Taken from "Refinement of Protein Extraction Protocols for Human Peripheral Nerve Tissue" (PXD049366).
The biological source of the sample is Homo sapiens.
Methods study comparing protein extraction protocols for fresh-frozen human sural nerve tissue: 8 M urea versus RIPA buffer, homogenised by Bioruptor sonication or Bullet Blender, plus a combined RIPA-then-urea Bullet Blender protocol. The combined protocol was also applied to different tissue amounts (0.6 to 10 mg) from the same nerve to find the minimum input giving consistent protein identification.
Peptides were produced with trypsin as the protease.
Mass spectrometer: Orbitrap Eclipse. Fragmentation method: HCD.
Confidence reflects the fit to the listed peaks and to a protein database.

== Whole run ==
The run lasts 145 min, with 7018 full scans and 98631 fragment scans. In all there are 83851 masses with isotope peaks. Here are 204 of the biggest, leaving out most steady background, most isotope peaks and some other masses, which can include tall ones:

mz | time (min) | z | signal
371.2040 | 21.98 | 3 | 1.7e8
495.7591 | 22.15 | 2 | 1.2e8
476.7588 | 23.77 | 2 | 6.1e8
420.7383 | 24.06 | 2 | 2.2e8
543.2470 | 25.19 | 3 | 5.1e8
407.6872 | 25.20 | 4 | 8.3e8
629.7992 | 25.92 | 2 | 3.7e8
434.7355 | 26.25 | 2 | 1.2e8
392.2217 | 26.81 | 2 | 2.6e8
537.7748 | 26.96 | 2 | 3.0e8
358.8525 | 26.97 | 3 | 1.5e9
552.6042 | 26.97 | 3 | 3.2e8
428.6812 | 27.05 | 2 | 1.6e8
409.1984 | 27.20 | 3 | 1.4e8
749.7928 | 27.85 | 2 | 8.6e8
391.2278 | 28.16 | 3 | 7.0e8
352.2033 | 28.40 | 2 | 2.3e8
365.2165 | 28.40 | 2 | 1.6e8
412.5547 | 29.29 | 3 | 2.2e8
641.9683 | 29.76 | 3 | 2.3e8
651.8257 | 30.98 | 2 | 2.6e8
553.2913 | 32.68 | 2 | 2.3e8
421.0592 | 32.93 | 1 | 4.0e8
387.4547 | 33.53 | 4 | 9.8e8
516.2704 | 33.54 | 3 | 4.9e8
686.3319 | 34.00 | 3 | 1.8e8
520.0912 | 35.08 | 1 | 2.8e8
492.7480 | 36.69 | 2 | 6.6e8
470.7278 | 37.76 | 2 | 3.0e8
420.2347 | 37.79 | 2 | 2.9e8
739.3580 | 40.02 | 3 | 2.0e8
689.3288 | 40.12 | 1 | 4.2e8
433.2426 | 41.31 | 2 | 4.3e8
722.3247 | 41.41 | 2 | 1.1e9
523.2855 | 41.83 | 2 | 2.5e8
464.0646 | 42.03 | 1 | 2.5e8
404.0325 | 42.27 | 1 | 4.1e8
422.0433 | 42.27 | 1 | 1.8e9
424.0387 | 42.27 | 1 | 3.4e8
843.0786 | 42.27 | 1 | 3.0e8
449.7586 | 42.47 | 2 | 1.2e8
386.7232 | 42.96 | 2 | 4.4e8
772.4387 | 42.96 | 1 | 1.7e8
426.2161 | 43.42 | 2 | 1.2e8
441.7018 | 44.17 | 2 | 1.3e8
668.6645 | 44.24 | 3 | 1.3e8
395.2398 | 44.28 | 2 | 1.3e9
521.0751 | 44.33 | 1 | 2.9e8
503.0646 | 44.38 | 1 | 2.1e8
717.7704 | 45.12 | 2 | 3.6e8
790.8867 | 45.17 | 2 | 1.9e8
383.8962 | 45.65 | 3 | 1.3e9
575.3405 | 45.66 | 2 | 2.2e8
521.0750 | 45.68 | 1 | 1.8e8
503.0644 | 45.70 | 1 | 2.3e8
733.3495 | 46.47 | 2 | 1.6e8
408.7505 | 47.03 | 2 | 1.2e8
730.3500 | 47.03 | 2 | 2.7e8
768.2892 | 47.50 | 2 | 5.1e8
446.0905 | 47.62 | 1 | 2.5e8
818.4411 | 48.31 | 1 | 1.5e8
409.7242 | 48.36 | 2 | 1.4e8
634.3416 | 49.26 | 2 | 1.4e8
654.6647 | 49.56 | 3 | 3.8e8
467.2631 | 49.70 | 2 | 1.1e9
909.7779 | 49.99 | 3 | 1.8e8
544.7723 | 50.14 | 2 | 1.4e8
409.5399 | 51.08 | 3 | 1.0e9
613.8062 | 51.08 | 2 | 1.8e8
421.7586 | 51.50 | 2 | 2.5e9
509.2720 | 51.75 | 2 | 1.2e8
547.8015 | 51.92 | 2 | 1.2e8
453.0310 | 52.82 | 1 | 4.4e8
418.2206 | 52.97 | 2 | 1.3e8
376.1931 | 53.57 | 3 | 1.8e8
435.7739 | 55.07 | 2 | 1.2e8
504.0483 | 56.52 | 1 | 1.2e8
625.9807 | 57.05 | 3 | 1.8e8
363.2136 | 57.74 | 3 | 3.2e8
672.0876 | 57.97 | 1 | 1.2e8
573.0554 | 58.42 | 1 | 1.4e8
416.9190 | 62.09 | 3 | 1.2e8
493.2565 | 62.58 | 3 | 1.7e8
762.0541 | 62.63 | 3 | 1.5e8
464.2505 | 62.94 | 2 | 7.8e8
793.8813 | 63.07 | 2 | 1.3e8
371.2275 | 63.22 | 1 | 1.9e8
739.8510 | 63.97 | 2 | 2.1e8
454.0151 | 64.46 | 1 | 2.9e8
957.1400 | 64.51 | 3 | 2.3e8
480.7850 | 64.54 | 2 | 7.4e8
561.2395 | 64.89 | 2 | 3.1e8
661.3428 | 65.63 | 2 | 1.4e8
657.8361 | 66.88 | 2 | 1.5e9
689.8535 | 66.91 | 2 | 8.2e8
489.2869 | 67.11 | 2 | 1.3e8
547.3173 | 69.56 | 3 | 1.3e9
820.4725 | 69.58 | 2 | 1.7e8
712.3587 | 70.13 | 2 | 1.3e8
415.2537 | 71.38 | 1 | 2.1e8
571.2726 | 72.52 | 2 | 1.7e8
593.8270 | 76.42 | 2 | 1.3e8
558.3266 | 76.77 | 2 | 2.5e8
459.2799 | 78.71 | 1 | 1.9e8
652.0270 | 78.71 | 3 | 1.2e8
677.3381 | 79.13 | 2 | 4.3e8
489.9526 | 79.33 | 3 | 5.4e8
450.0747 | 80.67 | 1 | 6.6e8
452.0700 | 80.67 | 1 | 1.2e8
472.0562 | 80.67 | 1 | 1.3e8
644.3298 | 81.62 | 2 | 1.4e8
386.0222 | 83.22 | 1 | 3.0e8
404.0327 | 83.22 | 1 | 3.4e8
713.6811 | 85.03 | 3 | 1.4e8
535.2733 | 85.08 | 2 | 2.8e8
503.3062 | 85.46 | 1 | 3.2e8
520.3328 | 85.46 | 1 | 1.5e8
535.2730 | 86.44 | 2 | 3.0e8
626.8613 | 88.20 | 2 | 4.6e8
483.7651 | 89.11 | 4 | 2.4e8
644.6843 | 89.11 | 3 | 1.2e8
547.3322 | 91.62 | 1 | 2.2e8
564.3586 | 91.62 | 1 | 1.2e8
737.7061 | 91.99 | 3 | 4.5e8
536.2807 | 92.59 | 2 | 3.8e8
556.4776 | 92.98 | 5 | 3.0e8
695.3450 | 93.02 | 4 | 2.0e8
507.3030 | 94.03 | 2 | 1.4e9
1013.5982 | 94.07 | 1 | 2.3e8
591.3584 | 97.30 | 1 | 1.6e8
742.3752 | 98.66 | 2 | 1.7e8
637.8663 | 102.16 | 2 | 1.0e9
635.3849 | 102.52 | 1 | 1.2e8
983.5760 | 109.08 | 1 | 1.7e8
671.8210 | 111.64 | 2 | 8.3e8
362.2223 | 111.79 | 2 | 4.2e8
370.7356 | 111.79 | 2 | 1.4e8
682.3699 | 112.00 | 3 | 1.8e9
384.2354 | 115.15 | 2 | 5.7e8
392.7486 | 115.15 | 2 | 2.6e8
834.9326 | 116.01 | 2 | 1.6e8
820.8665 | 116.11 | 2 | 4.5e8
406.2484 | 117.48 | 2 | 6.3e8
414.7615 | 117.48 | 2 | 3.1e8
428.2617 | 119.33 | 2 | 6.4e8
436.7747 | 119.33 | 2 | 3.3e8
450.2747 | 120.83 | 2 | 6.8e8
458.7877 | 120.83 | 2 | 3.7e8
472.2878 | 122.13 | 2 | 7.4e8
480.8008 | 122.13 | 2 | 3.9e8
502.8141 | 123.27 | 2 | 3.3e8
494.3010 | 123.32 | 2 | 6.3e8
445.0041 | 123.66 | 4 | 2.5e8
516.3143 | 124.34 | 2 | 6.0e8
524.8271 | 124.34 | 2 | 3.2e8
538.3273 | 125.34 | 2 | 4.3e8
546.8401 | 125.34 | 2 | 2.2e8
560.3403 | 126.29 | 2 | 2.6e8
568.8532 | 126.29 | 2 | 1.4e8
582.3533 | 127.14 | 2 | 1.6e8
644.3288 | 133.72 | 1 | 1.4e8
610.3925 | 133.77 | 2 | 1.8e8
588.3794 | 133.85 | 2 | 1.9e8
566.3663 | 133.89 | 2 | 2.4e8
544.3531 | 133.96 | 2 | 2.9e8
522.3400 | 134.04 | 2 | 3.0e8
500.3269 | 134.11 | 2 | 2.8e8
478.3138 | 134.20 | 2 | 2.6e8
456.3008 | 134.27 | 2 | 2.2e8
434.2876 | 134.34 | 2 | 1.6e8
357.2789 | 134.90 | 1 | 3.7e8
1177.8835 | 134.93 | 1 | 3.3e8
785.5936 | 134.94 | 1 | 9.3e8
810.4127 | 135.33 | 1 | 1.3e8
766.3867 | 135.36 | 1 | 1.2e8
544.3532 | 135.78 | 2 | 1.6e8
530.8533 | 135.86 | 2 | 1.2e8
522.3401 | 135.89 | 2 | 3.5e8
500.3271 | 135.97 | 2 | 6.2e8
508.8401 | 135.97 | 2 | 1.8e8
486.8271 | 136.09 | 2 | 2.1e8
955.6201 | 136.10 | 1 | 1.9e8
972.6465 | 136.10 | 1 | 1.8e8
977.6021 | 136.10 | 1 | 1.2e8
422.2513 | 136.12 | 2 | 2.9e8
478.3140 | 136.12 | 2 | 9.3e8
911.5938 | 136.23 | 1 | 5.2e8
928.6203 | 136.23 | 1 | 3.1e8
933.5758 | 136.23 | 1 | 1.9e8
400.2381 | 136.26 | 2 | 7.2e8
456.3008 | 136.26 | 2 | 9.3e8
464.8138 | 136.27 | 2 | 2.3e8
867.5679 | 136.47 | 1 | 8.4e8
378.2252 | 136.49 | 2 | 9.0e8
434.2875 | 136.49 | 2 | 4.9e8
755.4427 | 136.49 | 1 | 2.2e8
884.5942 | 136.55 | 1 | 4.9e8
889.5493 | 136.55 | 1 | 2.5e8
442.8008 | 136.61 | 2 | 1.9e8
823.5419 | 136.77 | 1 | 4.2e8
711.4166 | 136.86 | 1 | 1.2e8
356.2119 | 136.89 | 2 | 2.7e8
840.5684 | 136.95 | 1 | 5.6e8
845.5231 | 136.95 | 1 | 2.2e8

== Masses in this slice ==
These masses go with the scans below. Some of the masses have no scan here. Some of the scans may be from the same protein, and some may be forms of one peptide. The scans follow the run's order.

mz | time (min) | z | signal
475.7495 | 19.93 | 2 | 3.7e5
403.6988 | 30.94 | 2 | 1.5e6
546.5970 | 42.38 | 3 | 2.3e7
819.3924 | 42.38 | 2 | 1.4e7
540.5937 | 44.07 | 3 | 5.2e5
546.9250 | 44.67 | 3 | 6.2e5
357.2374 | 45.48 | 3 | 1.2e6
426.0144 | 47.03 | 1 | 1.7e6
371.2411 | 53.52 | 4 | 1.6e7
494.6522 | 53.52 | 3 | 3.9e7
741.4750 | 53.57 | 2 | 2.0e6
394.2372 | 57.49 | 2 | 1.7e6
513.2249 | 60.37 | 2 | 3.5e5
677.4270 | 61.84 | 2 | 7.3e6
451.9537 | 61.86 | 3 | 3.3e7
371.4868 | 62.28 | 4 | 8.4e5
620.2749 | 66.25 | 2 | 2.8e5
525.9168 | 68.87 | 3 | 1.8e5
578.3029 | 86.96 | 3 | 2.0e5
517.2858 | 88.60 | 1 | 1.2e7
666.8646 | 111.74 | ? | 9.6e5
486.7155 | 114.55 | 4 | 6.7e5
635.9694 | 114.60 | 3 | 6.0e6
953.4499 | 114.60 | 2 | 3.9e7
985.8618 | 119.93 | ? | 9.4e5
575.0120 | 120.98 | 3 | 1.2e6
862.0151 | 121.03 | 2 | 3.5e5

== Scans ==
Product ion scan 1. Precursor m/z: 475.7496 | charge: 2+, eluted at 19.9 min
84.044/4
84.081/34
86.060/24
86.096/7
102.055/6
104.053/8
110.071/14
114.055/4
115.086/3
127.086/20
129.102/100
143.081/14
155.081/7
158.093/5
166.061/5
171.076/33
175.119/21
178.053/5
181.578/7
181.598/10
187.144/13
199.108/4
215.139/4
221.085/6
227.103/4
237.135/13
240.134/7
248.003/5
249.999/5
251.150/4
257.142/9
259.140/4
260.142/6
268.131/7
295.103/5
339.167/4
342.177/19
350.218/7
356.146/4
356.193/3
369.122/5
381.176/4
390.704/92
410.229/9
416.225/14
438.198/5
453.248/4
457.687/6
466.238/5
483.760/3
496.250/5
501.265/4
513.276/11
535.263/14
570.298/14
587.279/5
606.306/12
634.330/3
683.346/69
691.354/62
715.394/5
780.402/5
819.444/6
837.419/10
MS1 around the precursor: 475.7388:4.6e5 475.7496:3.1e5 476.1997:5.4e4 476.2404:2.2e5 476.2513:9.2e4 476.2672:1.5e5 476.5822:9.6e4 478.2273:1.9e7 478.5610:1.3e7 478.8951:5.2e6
Peptide matches: {"MKGVVC(+57.02)TR": 0.99}
From: Myelin P2 protein (PMP2, P02689)
Peaks accounted for:
m/z 175.119: y1
m/z 535.263: y4
m/z 634.330: y5
m/z 691.354: y6
m/z 819.444: y7
m/z 410.229: y7²⁺
m/z 260.142: b2
m/z 416.225: b4
m/z 158.093: y1-NH3
m/z 259.140: y2-NH3
m/z 84.081: imm. K-NH3
m/z 104.053: imm. M

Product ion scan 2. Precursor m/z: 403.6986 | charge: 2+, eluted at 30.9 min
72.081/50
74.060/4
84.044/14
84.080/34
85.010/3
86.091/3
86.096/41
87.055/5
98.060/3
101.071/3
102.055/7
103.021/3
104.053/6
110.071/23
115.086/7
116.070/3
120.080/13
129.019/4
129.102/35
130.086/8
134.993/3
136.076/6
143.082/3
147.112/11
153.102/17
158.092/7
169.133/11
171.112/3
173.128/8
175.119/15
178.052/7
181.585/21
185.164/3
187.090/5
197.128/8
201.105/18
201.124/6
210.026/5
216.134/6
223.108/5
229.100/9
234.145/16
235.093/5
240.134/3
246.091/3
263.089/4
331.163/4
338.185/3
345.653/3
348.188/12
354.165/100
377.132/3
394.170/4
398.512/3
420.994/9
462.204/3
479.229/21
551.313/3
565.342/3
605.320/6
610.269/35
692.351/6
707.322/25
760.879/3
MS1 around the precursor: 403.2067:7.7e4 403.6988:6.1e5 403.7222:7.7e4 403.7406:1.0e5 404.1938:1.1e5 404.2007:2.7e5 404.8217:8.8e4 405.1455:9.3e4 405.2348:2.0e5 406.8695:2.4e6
Peptide matches: {"VPMMNSK": 0.99}
From: Plasma protease C1 inhibitor (SERPING1, P05155)
Peaks accounted for:
m/z 147.112: y1
m/z 234.145: y2
m/z 348.188: y3
m/z 479.229: y4
m/z 610.269: y5
m/z 707.322: y6
m/z 354.165: y6²⁺
m/z 197.128: b2
m/z 129.102: y1-H2O
m/z 130.086: y1-NH3
m/z 216.134: y2-H2O
m/z 331.163: y3-NH3
m/z 462.204: y4-NH3
m/z 345.653: y6-NH3²⁺
m/z 169.133: a2
m/z 201.105: int(PM-CO)
m/z 229.100: int(PM)
m/z 235.093: int(MM-CO)
m/z 246.091: int(MN)
m/z 263.089: int(MM)
m/z 377.132: int(MMN)
m/z 72.081: imm. V
m/z 84.080: imm. K-NH3
m/z 87.055: imm. N
m/z 104.053: imm. M

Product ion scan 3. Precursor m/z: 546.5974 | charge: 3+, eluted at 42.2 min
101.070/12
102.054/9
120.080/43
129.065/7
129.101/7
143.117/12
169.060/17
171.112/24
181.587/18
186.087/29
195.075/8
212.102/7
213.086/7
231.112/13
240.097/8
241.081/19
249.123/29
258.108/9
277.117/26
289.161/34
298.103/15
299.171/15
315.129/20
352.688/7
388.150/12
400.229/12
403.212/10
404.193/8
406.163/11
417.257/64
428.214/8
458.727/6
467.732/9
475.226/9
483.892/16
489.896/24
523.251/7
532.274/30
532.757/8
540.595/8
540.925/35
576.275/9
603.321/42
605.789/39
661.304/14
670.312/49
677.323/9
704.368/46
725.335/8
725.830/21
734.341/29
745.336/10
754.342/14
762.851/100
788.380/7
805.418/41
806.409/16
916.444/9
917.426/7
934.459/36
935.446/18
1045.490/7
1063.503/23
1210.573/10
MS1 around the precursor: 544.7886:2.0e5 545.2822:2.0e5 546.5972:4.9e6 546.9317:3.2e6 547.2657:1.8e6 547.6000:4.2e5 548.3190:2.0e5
Peptide matches: {"LGQEFEETTADNRK": 0.99}
From: Myelin P2 protein (PMP2, P02689)
Peaks accounted for:
m/z 417.257: y3
m/z 603.321: y5
m/z 704.368: y6
m/z 352.688: y6²⁺
m/z 805.418: y7
m/z 403.212: y7²⁺
m/z 934.459: y8
m/z 467.732: y8²⁺
m/z 1063.503: y9
m/z 1210.573: y10
m/z 605.789: y10²⁺
m/z 670.312: y11²⁺
m/z 734.341: y12²⁺
m/z 489.896: y12³⁺
m/z 762.851: y13²⁺
m/z 171.112: b2
m/z 299.171: b3
m/z 428.214: b4
m/z 129.101: y1-H2O
m/z 400.229: y3-NH3
m/z 916.444: y8-H2O
m/z 917.426: y8-NH3
m/z 458.727: y8-H2O²⁺
m/z 1045.490: y9-H2O
m/z 523.251: y9-H2O²⁺
m/z 661.304: y11-H2O²⁺
m/z 725.335: y12-H2O²⁺
m/z 725.830: y12-NH3²⁺
m/z 754.342: y13-NH3²⁺
m/z 143.117: a2
m/z 540.595: precursor-H2O³⁺
m/z 540.925: precursor-NH3³⁺
m/z 186.087: int(GQ)
m/z 240.097: int(QE-H2O)
m/z 249.123: int(EF-CO)
m/z 258.108: int(QE)
m/z 277.117: int(EF)
m/z 315.129: int(GQE)
m/z 388.150: int(EFE-H2O)
m/z 406.163: int(EFE)
m/z 101.070: imm. Q
m/z 102.054: imm. E
m/z 120.080: imm. F

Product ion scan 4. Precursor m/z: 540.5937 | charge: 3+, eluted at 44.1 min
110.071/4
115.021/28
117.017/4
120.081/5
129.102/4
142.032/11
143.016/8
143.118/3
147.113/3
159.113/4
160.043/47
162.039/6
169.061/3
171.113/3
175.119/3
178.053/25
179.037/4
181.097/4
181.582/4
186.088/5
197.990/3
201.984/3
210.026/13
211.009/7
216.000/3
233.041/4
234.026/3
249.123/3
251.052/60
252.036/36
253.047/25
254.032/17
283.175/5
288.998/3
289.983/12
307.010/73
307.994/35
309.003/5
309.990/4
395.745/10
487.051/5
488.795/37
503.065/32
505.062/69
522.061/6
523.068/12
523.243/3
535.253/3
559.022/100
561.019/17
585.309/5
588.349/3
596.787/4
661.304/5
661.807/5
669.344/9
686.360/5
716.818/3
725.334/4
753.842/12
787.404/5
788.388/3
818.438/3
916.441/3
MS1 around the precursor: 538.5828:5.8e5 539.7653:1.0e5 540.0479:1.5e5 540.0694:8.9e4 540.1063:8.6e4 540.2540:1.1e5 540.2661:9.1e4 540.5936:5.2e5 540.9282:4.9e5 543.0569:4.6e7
Peptide matches: {"LGQEFEETTAD(-18.01)NRK": 0.35}
From: Myelin P2 protein (PMP2, P02689), if the peptide is right
Peaks accounted for:
m/z 147.113: y1
m/z 585.309: y5
m/z 686.360: y6
m/z 787.404: y7
m/z 916.441: y8
m/z 523.243: y9²⁺
m/z 596.787: y10²⁺
m/z 661.304: y11²⁺
m/z 725.334: y12²⁺
m/z 753.842: y13²⁺
m/z 171.113: b2
m/z 129.102: y1-H2O
m/z 249.123: y4-NH3²⁺
m/z 716.818: y12-NH3²⁺
m/z 143.118: a2
m/z 120.081: imm. F
m/z 661.807: y11²⁺ M+1

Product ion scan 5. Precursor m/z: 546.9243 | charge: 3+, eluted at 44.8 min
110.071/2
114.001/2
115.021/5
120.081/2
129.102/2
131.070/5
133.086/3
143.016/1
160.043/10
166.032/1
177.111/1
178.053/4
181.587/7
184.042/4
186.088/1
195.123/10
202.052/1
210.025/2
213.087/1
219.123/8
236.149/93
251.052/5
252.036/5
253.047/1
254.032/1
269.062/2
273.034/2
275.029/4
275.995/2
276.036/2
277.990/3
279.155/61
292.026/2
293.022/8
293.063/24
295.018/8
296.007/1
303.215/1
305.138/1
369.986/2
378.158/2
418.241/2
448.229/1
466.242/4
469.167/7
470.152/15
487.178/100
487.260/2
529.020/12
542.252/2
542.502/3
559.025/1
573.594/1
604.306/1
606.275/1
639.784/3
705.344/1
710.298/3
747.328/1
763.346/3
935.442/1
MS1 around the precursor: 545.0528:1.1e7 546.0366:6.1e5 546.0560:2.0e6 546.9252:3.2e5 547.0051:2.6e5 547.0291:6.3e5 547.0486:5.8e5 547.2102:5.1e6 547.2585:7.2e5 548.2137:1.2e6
Relative to scan 3, this peptide measures about 0.98 Da heavier. Shifted by that mass, divided by the ion's charge: scan 3's y3 to 418.241, y5 to 604.306, y6 to 705.344, y8 to 935.442, y10²⁺ to 606.275.
Peptide matches: {"LGQEFEETTADN(+0.98)RK": 0.75}
From: Myelin P2 protein (PMP2, P02689), if the peptide is right
Peaks accounted for:
m/z 303.215: y2
m/z 418.241: y3
m/z 604.306: y5
m/z 705.344: y6
m/z 935.442: y8
m/z 606.275: y10²⁺
m/z 763.346: y13²⁺
m/z 129.102: y1-H2O
m/z 120.081: imm. F

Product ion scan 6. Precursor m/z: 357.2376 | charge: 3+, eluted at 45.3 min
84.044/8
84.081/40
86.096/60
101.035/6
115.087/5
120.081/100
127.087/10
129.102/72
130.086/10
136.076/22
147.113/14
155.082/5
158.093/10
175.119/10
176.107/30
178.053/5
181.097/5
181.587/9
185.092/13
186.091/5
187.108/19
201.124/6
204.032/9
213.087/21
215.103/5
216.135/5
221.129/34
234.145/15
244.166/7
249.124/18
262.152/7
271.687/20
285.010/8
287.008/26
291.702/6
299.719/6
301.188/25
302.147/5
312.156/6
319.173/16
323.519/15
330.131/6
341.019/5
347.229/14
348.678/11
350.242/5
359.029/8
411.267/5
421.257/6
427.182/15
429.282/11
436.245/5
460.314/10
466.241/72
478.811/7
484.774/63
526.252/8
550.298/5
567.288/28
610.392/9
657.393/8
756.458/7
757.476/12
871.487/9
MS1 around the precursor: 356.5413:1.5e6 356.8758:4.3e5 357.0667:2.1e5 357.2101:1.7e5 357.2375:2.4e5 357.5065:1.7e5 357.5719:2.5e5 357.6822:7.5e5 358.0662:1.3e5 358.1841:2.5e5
Peptide matches: {"LAKPTVIISK": 0.95}
From: Myelin P2 protein (PMP2, P02689)
Peaks accounted for:
m/z 147.113: y1
m/z 234.145: y2
m/z 347.229: y3
m/z 460.314: y4
m/z 757.476: y7
m/z 478.811: y9²⁺
m/z 610.392: b6
m/z 129.102: y1-H2O
m/z 130.086: y1-NH3
m/z 216.135: y2-H2O
m/z 84.081: imm. K-NH3
m/z 86.096: imm. L/I

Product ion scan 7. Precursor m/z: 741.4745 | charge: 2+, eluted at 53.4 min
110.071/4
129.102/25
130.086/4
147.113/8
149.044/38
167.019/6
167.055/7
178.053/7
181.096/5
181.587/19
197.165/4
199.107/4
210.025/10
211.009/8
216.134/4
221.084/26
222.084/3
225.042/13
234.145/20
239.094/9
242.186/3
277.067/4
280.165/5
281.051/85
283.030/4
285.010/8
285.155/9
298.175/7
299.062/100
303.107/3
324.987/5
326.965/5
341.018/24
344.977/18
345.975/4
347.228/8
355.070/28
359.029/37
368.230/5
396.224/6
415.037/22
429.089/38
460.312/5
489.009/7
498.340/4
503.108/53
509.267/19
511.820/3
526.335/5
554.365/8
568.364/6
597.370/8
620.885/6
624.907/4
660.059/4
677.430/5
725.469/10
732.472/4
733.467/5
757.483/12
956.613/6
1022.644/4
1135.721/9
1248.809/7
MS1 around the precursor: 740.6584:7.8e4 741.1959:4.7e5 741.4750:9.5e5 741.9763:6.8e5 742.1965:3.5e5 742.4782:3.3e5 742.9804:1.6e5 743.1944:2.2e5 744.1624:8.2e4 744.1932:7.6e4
Relative to scan 6, the neutral mass is about 412.24 Da heavier. Shared peaks include that scan's y1, y2, y3, y4 and y7. Moved by the same mass: that scan's b6 to 1022.644 (b10 here).
Peptide matches: {"KLGNLAKPTVIISK": 0.99}
From: Myelin P2 protein (PMP2, P02689)
Peaks accounted for:
m/z 147.113: y1
m/z 234.145: y2
m/z 347.228: y3
m/z 460.312: y4
m/z 757.483: y7
m/z 956.613: y9
m/z 620.885: y12²⁺
m/z 677.430: y13²⁺
m/z 242.186: b2
m/z 526.335: b5
m/z 597.370: b6
m/z 725.469: b7
m/z 1022.644: b10
m/z 511.820: b10²⁺
m/z 1135.721: b11
m/z 568.364: b11²⁺
m/z 1248.809: b12
m/z 624.907: b12²⁺
m/z 129.102: y1-H2O
m/z 130.086: y1-NH3
m/z 216.134: y2-H2O
m/z 396.224: b4-NH3
m/z 498.340: a5
m/z 732.472: precursor-H2O²⁺

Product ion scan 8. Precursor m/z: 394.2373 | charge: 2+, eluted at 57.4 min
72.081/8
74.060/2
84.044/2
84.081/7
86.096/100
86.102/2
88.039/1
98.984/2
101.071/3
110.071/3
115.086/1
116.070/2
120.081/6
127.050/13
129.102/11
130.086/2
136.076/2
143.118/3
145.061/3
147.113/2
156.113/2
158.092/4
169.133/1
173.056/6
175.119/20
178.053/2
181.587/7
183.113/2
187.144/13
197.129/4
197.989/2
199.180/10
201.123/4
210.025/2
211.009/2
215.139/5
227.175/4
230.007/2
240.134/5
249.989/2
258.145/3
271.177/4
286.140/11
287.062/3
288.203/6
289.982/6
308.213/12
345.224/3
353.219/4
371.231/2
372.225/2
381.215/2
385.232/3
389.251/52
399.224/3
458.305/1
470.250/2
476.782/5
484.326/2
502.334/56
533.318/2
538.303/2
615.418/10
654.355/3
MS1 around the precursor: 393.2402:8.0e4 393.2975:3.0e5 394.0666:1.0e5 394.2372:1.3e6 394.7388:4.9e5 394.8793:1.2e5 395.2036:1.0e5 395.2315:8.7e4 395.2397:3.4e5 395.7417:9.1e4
Peptide matches: {"GDIITIR": 0.90}
From: Myelin P2 protein (PMP2, P02689)
Peaks accounted for:
m/z 175.119: y1
m/z 288.203: y2
m/z 389.251: y3
m/z 502.334: y4
m/z 615.418: y5
m/z 308.213: y5²⁺
m/z 173.056: b2
m/z 286.140: b3
m/z 399.224: b4
m/z 158.092: y1-NH3
m/z 271.177: y2-NH3
m/z 372.225: y3-NH3
m/z 484.326: y4-H2O
m/z 381.215: b4-H2O
m/z 145.061: a2
m/z 258.145: a3
m/z 371.231: a4
m/z 385.232: precursor-H2O²⁺
m/z 187.144: int(IT-CO)
m/z 197.129: int(IT-H2O)
m/z 199.180: int(II-CO)
m/z 215.139: int(IT)
m/z 227.175: int(II)
m/z 74.060: imm. T
m/z 86.096: imm. L/I
m/z 88.039: imm. D

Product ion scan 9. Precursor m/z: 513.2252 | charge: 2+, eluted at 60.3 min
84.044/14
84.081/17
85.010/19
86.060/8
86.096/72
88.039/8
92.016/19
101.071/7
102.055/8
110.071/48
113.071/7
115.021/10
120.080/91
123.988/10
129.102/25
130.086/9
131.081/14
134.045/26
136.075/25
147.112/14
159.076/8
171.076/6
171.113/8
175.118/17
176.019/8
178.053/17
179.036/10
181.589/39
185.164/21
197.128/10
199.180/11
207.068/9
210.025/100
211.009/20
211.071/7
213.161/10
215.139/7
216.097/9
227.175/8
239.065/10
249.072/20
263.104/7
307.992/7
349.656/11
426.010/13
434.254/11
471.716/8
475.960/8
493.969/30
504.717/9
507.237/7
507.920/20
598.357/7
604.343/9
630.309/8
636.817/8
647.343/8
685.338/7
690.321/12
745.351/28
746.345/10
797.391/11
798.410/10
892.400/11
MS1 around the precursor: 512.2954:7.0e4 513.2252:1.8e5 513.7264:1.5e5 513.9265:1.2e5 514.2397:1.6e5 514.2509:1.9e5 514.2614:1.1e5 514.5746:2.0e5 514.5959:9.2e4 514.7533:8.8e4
Peptide matches: {"LVSSENFDD": 0.50}
From: Myelin P2 protein (PMP2, P02689) (or a close relative), if the peptide is right
Peaks accounted for:
m/z 134.045: y1
m/z 249.072: y2
m/z 213.161: b2
m/z 630.309: b6
m/z 892.400: b8
m/z 185.164: a2
m/z 504.717: precursor-NH3²⁺
m/z 84.044: imm. E-H2O
m/z 86.096: imm. L/I
m/z 88.039: imm. D
m/z 102.055: imm. E
m/z 120.080: imm. F

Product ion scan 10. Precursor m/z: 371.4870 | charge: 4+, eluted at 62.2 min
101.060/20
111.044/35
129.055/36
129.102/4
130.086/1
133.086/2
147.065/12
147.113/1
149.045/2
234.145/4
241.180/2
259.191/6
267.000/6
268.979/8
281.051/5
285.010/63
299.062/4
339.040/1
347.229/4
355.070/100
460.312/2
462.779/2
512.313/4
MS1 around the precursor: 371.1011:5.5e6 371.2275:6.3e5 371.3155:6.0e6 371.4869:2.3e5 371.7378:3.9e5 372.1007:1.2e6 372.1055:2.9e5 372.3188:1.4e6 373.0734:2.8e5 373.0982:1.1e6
Against scan 7, the neutral mass is about 0.98 Da heavier. Shared peaks include scan 7's y1, y2, y3 and y4. Shifted by that mass, divided by the ion's charge: that scan's b10²⁺ to 512.313.
Peptide matches: {"KLGN(+0.98)LAKPTVIISK": 0.75}
From: Myelin P2 protein (PMP2, P02689), if the peptide is right
Peaks accounted for:
m/z 147.113: y1
m/z 234.145: y2
m/z 347.229: y3
m/z 460.312: y4
m/z 462.779: b9²⁺
m/z 512.313: b10²⁺
m/z 129.102: y1-H2O
m/z 130.086: y1-NH3

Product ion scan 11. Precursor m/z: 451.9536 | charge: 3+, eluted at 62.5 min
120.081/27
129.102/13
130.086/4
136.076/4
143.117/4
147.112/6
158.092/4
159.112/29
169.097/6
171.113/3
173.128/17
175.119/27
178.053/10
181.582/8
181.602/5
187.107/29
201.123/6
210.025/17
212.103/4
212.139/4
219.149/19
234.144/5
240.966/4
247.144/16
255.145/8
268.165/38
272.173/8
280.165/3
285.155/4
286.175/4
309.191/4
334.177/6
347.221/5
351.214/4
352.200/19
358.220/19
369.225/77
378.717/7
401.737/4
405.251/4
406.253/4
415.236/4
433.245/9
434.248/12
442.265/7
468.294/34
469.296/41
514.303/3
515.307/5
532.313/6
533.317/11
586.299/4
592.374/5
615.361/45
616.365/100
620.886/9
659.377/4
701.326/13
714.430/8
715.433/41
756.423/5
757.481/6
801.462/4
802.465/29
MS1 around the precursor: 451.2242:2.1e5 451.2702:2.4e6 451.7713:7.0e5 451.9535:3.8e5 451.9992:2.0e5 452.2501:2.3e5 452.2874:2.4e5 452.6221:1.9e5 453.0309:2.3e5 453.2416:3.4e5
Compared with scan 7, the neutral mass is about 128.10 Da lighter. The peaks in common include scan 7's y1, y2, y7 and y12²⁺.
Peptide matches: {"LGNLAKPTVIISK": 0.90}
From: Myelin P2 protein (PMP2, P02689)
Peaks accounted for:
m/z 147.112: y1
m/z 234.144: y2
m/z 757.481: y7
m/z 592.374: y11²⁺
m/z 620.886: y12²⁺
m/z 171.113: b2
m/z 285.155: b3
m/z 129.102: y1-H2O
m/z 130.086: y1-NH3
m/z 143.117: a2
Likely interfering peptide: VSVFVPPR (2+), giving y1 175.119, b2 187.107, y2 272.173, b3 286.175, y3 369.225, b4 433.245, y4 468.294, b5 532.313, y5 615.361, y6 714.430, y7 801.462

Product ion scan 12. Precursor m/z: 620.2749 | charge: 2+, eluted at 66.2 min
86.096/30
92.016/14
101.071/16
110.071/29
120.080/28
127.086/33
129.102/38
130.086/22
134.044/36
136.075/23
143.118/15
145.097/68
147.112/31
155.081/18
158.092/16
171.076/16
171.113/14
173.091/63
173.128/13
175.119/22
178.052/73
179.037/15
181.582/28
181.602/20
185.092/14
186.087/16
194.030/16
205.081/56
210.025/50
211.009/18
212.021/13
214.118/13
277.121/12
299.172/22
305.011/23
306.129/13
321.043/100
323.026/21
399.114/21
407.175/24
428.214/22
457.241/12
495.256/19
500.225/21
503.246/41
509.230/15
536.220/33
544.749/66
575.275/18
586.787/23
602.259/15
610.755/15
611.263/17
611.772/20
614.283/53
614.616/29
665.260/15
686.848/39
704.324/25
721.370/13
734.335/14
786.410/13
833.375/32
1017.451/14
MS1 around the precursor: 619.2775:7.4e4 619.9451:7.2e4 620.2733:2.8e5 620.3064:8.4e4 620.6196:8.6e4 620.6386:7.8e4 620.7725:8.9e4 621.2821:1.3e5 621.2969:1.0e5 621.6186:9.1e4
Against scan 3, this peptide measures about 398.24 Da lighter. Recurring here: scan 3's b2, b3 and b4. Moved by the same mass: that scan's y5 to 205.081 (y2 here), y6 to 306.129 (y3 here), y7 to 407.175 (y4 here), y8 to 536.220 (y5 here), y9 to 665.260 (y6 here).
Peptide matches: {"LGQEFEETTAD": 0.99}
From: Myelin P2 protein (PMP2, P02689)
Peaks accounted for:
m/z 134.044: y1
m/z 205.081: y2
m/z 306.129: y3
m/z 407.175: y4
m/z 536.220: y5
m/z 665.260: y6
m/z 171.113: b2
m/z 299.172: b3
m/z 428.214: b4
m/z 704.324: b6
m/z 833.375: b7
m/z 1017.451: b9-H2O
m/z 143.118: a2
m/z 611.263: precursor-H2O²⁺
m/z 86.096: imm. L/I
m/z 101.071: imm. Q
m/z 120.080: imm. F

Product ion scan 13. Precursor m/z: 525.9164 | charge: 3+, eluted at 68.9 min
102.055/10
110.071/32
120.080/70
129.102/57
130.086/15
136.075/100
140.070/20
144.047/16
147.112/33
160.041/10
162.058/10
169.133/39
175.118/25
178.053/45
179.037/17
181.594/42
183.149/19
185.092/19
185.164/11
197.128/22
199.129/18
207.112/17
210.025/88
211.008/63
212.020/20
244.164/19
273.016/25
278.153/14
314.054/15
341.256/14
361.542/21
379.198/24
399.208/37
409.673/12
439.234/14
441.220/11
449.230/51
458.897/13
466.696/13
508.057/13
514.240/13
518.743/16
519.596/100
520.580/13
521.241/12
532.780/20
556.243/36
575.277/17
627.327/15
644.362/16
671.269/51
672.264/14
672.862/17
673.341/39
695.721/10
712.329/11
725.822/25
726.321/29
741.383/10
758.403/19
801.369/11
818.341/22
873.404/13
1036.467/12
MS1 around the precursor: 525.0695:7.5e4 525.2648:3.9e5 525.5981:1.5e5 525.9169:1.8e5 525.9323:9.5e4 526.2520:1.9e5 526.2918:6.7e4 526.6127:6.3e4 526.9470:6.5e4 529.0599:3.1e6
Peptide matches: {"KLVSSENFDDYMK": 0.99}
From: Myelin P2 protein (PMP2, P02689) (or a close relative)
Peaks accounted for:
m/z 147.112: y1
m/z 278.153: y2
m/z 441.220: y3
m/z 556.243: y4
m/z 671.269: y5
m/z 818.341: y6
m/z 409.673: y6²⁺
m/z 466.696: y7²⁺
m/z 341.256: b3
m/z 644.362: b6
m/z 758.403: b7
m/z 129.102: y1-H2O
m/z 130.086: y1-NH3
m/z 741.383: b7-NH3
m/z 102.055: imm. E
m/z 120.080: imm. F
m/z 136.075: imm. Y

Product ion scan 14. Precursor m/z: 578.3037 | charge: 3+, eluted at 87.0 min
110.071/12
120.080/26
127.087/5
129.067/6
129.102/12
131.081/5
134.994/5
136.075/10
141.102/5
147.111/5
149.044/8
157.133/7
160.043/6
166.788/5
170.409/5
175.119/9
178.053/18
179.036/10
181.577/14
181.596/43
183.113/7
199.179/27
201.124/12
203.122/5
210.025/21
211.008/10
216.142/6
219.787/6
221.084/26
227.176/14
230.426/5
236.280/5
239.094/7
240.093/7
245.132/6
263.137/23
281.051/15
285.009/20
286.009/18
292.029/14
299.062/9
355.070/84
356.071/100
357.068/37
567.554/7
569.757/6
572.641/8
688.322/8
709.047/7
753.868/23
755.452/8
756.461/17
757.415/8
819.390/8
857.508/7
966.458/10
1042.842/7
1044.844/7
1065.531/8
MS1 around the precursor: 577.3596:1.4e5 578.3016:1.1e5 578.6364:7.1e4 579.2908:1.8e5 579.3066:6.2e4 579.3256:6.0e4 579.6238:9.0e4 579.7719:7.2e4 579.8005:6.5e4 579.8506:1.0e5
Peptide matches: {"LLANQQVFHISC(+57.02)FR": 0.80}
From: LIM domain and actin-binding protein 1 (LIMA1, Q9UHB6), if the peptide is right
Peaks accounted for:
m/z 175.119: y1
m/z 819.390: y6
m/z 966.458: y7
m/z 1065.531: y8
m/z 753.868: y12²⁺
m/z 227.176: b2
m/z 199.179: a2
m/z 110.071: imm. H
m/z 120.080: imm. F

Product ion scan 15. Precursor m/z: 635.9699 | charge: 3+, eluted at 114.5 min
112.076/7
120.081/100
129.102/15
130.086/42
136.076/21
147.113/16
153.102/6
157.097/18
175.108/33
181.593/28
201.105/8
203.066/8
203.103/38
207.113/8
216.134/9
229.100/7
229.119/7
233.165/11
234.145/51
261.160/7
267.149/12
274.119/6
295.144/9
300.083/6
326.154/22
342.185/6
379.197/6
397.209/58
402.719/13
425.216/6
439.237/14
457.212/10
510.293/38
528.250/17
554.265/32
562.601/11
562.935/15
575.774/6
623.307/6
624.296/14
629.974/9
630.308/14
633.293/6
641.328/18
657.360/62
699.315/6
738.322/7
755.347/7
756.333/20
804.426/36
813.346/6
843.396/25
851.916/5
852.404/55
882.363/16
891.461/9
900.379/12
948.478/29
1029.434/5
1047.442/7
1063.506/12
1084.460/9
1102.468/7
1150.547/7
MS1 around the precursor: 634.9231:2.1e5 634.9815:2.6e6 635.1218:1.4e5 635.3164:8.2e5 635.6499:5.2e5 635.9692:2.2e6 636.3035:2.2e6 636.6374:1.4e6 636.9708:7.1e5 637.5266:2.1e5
Peptide matches: {"TTPPMLDSDGSFFLYSK": 0.99}
From: Immunoglobulin heavy constant gamma 2 (IGHG2, P01859) (or a close relative)
Peaks accounted for:
m/z 147.113: y1
m/z 234.145: y2
m/z 510.293: y4
m/z 657.360: y5
m/z 804.426: y6
m/z 402.719: y6²⁺
m/z 891.461: y7
m/z 948.478: y8
m/z 1063.506: y9
m/z 1150.547: y10
m/z 575.774: y10²⁺
m/z 633.293: y11²⁺
m/z 755.347: y13²⁺
m/z 852.404: y15²⁺
m/z 203.103: b2
m/z 397.209: b4
m/z 528.250: b5
m/z 641.328: b6
m/z 843.396: b8
m/z 1102.468: b11
m/z 129.102: y1-H2O
m/z 130.086: y1-NH3
m/z 216.134: y2-H2O
m/z 379.197: b4-H2O
m/z 1084.460: b11-H2O
m/z 175.108: a2
m/z 629.974: precursor-H2O³⁺
m/z 201.105: int(PM-CO)
m/z 203.066: int(DS)
m/z 229.100: int(PM)
m/z 229.119: int(LD)
m/z 233.165: int(FL-CO)
m/z 261.160: int(FL)
m/z 267.149: int(FF-CO)
m/z 295.144: int(FF)
m/z 326.154: int(PPM)
m/z 342.185: int(PML)
m/z 439.237: int(PPML)
m/z 457.212: int(PMLD)
m/z 554.265: int(PPMLD)
m/z 120.081: imm. F
m/z 136.076: imm. Y
m/z 630.308: precursor-H2O³⁺ M+1

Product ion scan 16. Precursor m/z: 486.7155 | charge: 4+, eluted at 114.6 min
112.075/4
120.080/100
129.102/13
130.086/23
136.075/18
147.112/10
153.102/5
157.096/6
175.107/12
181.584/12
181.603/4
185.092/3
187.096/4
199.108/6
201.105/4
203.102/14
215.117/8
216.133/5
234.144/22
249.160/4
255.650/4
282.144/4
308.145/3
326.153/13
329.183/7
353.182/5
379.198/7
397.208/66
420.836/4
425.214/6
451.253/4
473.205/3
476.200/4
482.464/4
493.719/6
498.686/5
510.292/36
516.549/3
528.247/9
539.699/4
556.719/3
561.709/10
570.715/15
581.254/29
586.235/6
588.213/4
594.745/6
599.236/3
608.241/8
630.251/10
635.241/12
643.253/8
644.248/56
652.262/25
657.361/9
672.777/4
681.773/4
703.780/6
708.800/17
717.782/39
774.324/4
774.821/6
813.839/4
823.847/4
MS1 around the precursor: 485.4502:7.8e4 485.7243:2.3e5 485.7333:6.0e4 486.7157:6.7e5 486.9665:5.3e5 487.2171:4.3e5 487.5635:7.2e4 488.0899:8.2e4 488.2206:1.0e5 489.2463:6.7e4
Peptide matches: unidentified

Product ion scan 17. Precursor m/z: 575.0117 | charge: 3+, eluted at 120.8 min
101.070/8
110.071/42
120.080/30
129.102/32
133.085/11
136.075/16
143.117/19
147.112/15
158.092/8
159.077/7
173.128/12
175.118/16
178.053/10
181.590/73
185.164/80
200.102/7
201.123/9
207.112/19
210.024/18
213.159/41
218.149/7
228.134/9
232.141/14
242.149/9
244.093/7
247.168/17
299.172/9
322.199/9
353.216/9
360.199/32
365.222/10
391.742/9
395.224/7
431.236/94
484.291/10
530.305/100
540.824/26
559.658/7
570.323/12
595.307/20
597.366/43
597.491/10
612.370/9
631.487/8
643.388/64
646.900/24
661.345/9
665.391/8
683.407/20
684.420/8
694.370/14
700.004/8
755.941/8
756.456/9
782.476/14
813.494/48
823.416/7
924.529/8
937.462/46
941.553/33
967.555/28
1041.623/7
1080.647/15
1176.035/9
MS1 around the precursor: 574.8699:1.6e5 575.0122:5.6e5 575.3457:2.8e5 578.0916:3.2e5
Peptide matches: {"VLSALQAVQGLLVAQGR": 0.99}
From: Angiotensinogen (AGT, P01019)
Peaks accounted for:
m/z 175.118: y1
m/z 232.141: y2
m/z 360.199: y3
m/z 431.236: y4
m/z 530.305: y5
m/z 643.388: y6
m/z 322.199: y6²⁺
m/z 813.494: y8
m/z 941.553: y9
m/z 755.941: y15²⁺
m/z 213.159: b2
m/z 612.370: b6
m/z 683.407: b7
m/z 782.476: b8
m/z 967.555: b10
m/z 1080.647: b11
m/z 158.092: y1-NH3
m/z 924.529: y9-NH3
m/z 353.216: b4-H2O
m/z 665.391: b7-H2O
m/z 185.164: a2
m/z 159.077: int(SA)
m/z 173.128: int(LS-CO)
m/z 200.102: int(QA)
m/z 201.123: int(LS)
m/z 228.134: int(VQ)
m/z 242.149: int(LQ)
m/z 299.172: int(QAV)
m/z 101.070: imm. Q

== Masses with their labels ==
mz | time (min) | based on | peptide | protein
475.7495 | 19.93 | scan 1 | MKGVVC(+57.02)TR | PMP2
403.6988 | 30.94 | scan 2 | VPMMNSK | SERPING1
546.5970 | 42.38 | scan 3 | LGQEFEETTADNRK | PMP2
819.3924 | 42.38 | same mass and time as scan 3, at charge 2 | LGQEFEETTADNRK | PMP2
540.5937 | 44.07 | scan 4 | LGQEFEETTAD(-18.01)NRK (only a guess) | PMP2, if the peptide is right
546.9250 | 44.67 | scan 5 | LGQEFEETTADN(+0.98)RK (uncertain) | PMP2, if the peptide is right
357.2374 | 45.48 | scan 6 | LAKPTVIISK | PMP2
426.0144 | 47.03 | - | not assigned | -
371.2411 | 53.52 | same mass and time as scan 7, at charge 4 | KLGNLAKPTVIISK | PMP2
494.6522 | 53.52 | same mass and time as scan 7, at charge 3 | KLGNLAKPTVIISK | PMP2
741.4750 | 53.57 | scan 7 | KLGNLAKPTVIISK | PMP2
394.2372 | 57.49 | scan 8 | GDIITIR | PMP2
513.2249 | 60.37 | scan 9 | LVSSENFDD (only a guess) | PMP2 (or a close relative), if the peptide is right
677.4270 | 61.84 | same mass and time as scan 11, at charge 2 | LGNLAKPTVIISK | PMP2
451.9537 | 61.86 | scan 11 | LGNLAKPTVIISK | PMP2
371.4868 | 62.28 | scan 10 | KLGN(+0.98)LAKPTVIISK (uncertain) | PMP2, if the peptide is right
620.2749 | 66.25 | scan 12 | LGQEFEETTAD | PMP2
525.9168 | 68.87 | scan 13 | KLVSSENFDDYMK | PMP2 (or a close relative)
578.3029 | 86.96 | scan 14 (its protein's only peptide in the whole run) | LLANQQVFHISC(+57.02)FR (uncertain) | LIMA1, if the peptide is right (rests on one peptide)
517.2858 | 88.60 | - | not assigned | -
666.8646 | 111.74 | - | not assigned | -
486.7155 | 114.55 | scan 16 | not assigned | -
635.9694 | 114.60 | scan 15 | TTPPMLDSDGSFFLYSK | IGHG2 (or a close relative)
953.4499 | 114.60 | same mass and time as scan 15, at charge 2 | TTPPMLDSDGSFFLYSK | IGHG2 (or a close relative)
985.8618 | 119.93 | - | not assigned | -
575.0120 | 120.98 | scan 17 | VLSALQAVQGLLVAQGR | AGT
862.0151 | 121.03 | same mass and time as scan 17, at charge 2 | VLSALQAVQGLLVAQGR | AGT

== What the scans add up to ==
- Scans 1, 3, 6, 7, 8, 11, 12 and 13: 8 peptides of Myelin P2 protein (PMP2, P02689). These scans cover residues 10-22, 32-45, 47-53, 67-80 and 120-127 of its 132 residues. 1 of the peptides could also come from a close relative. Scans 4, 5, 9 and 10 may belong here too.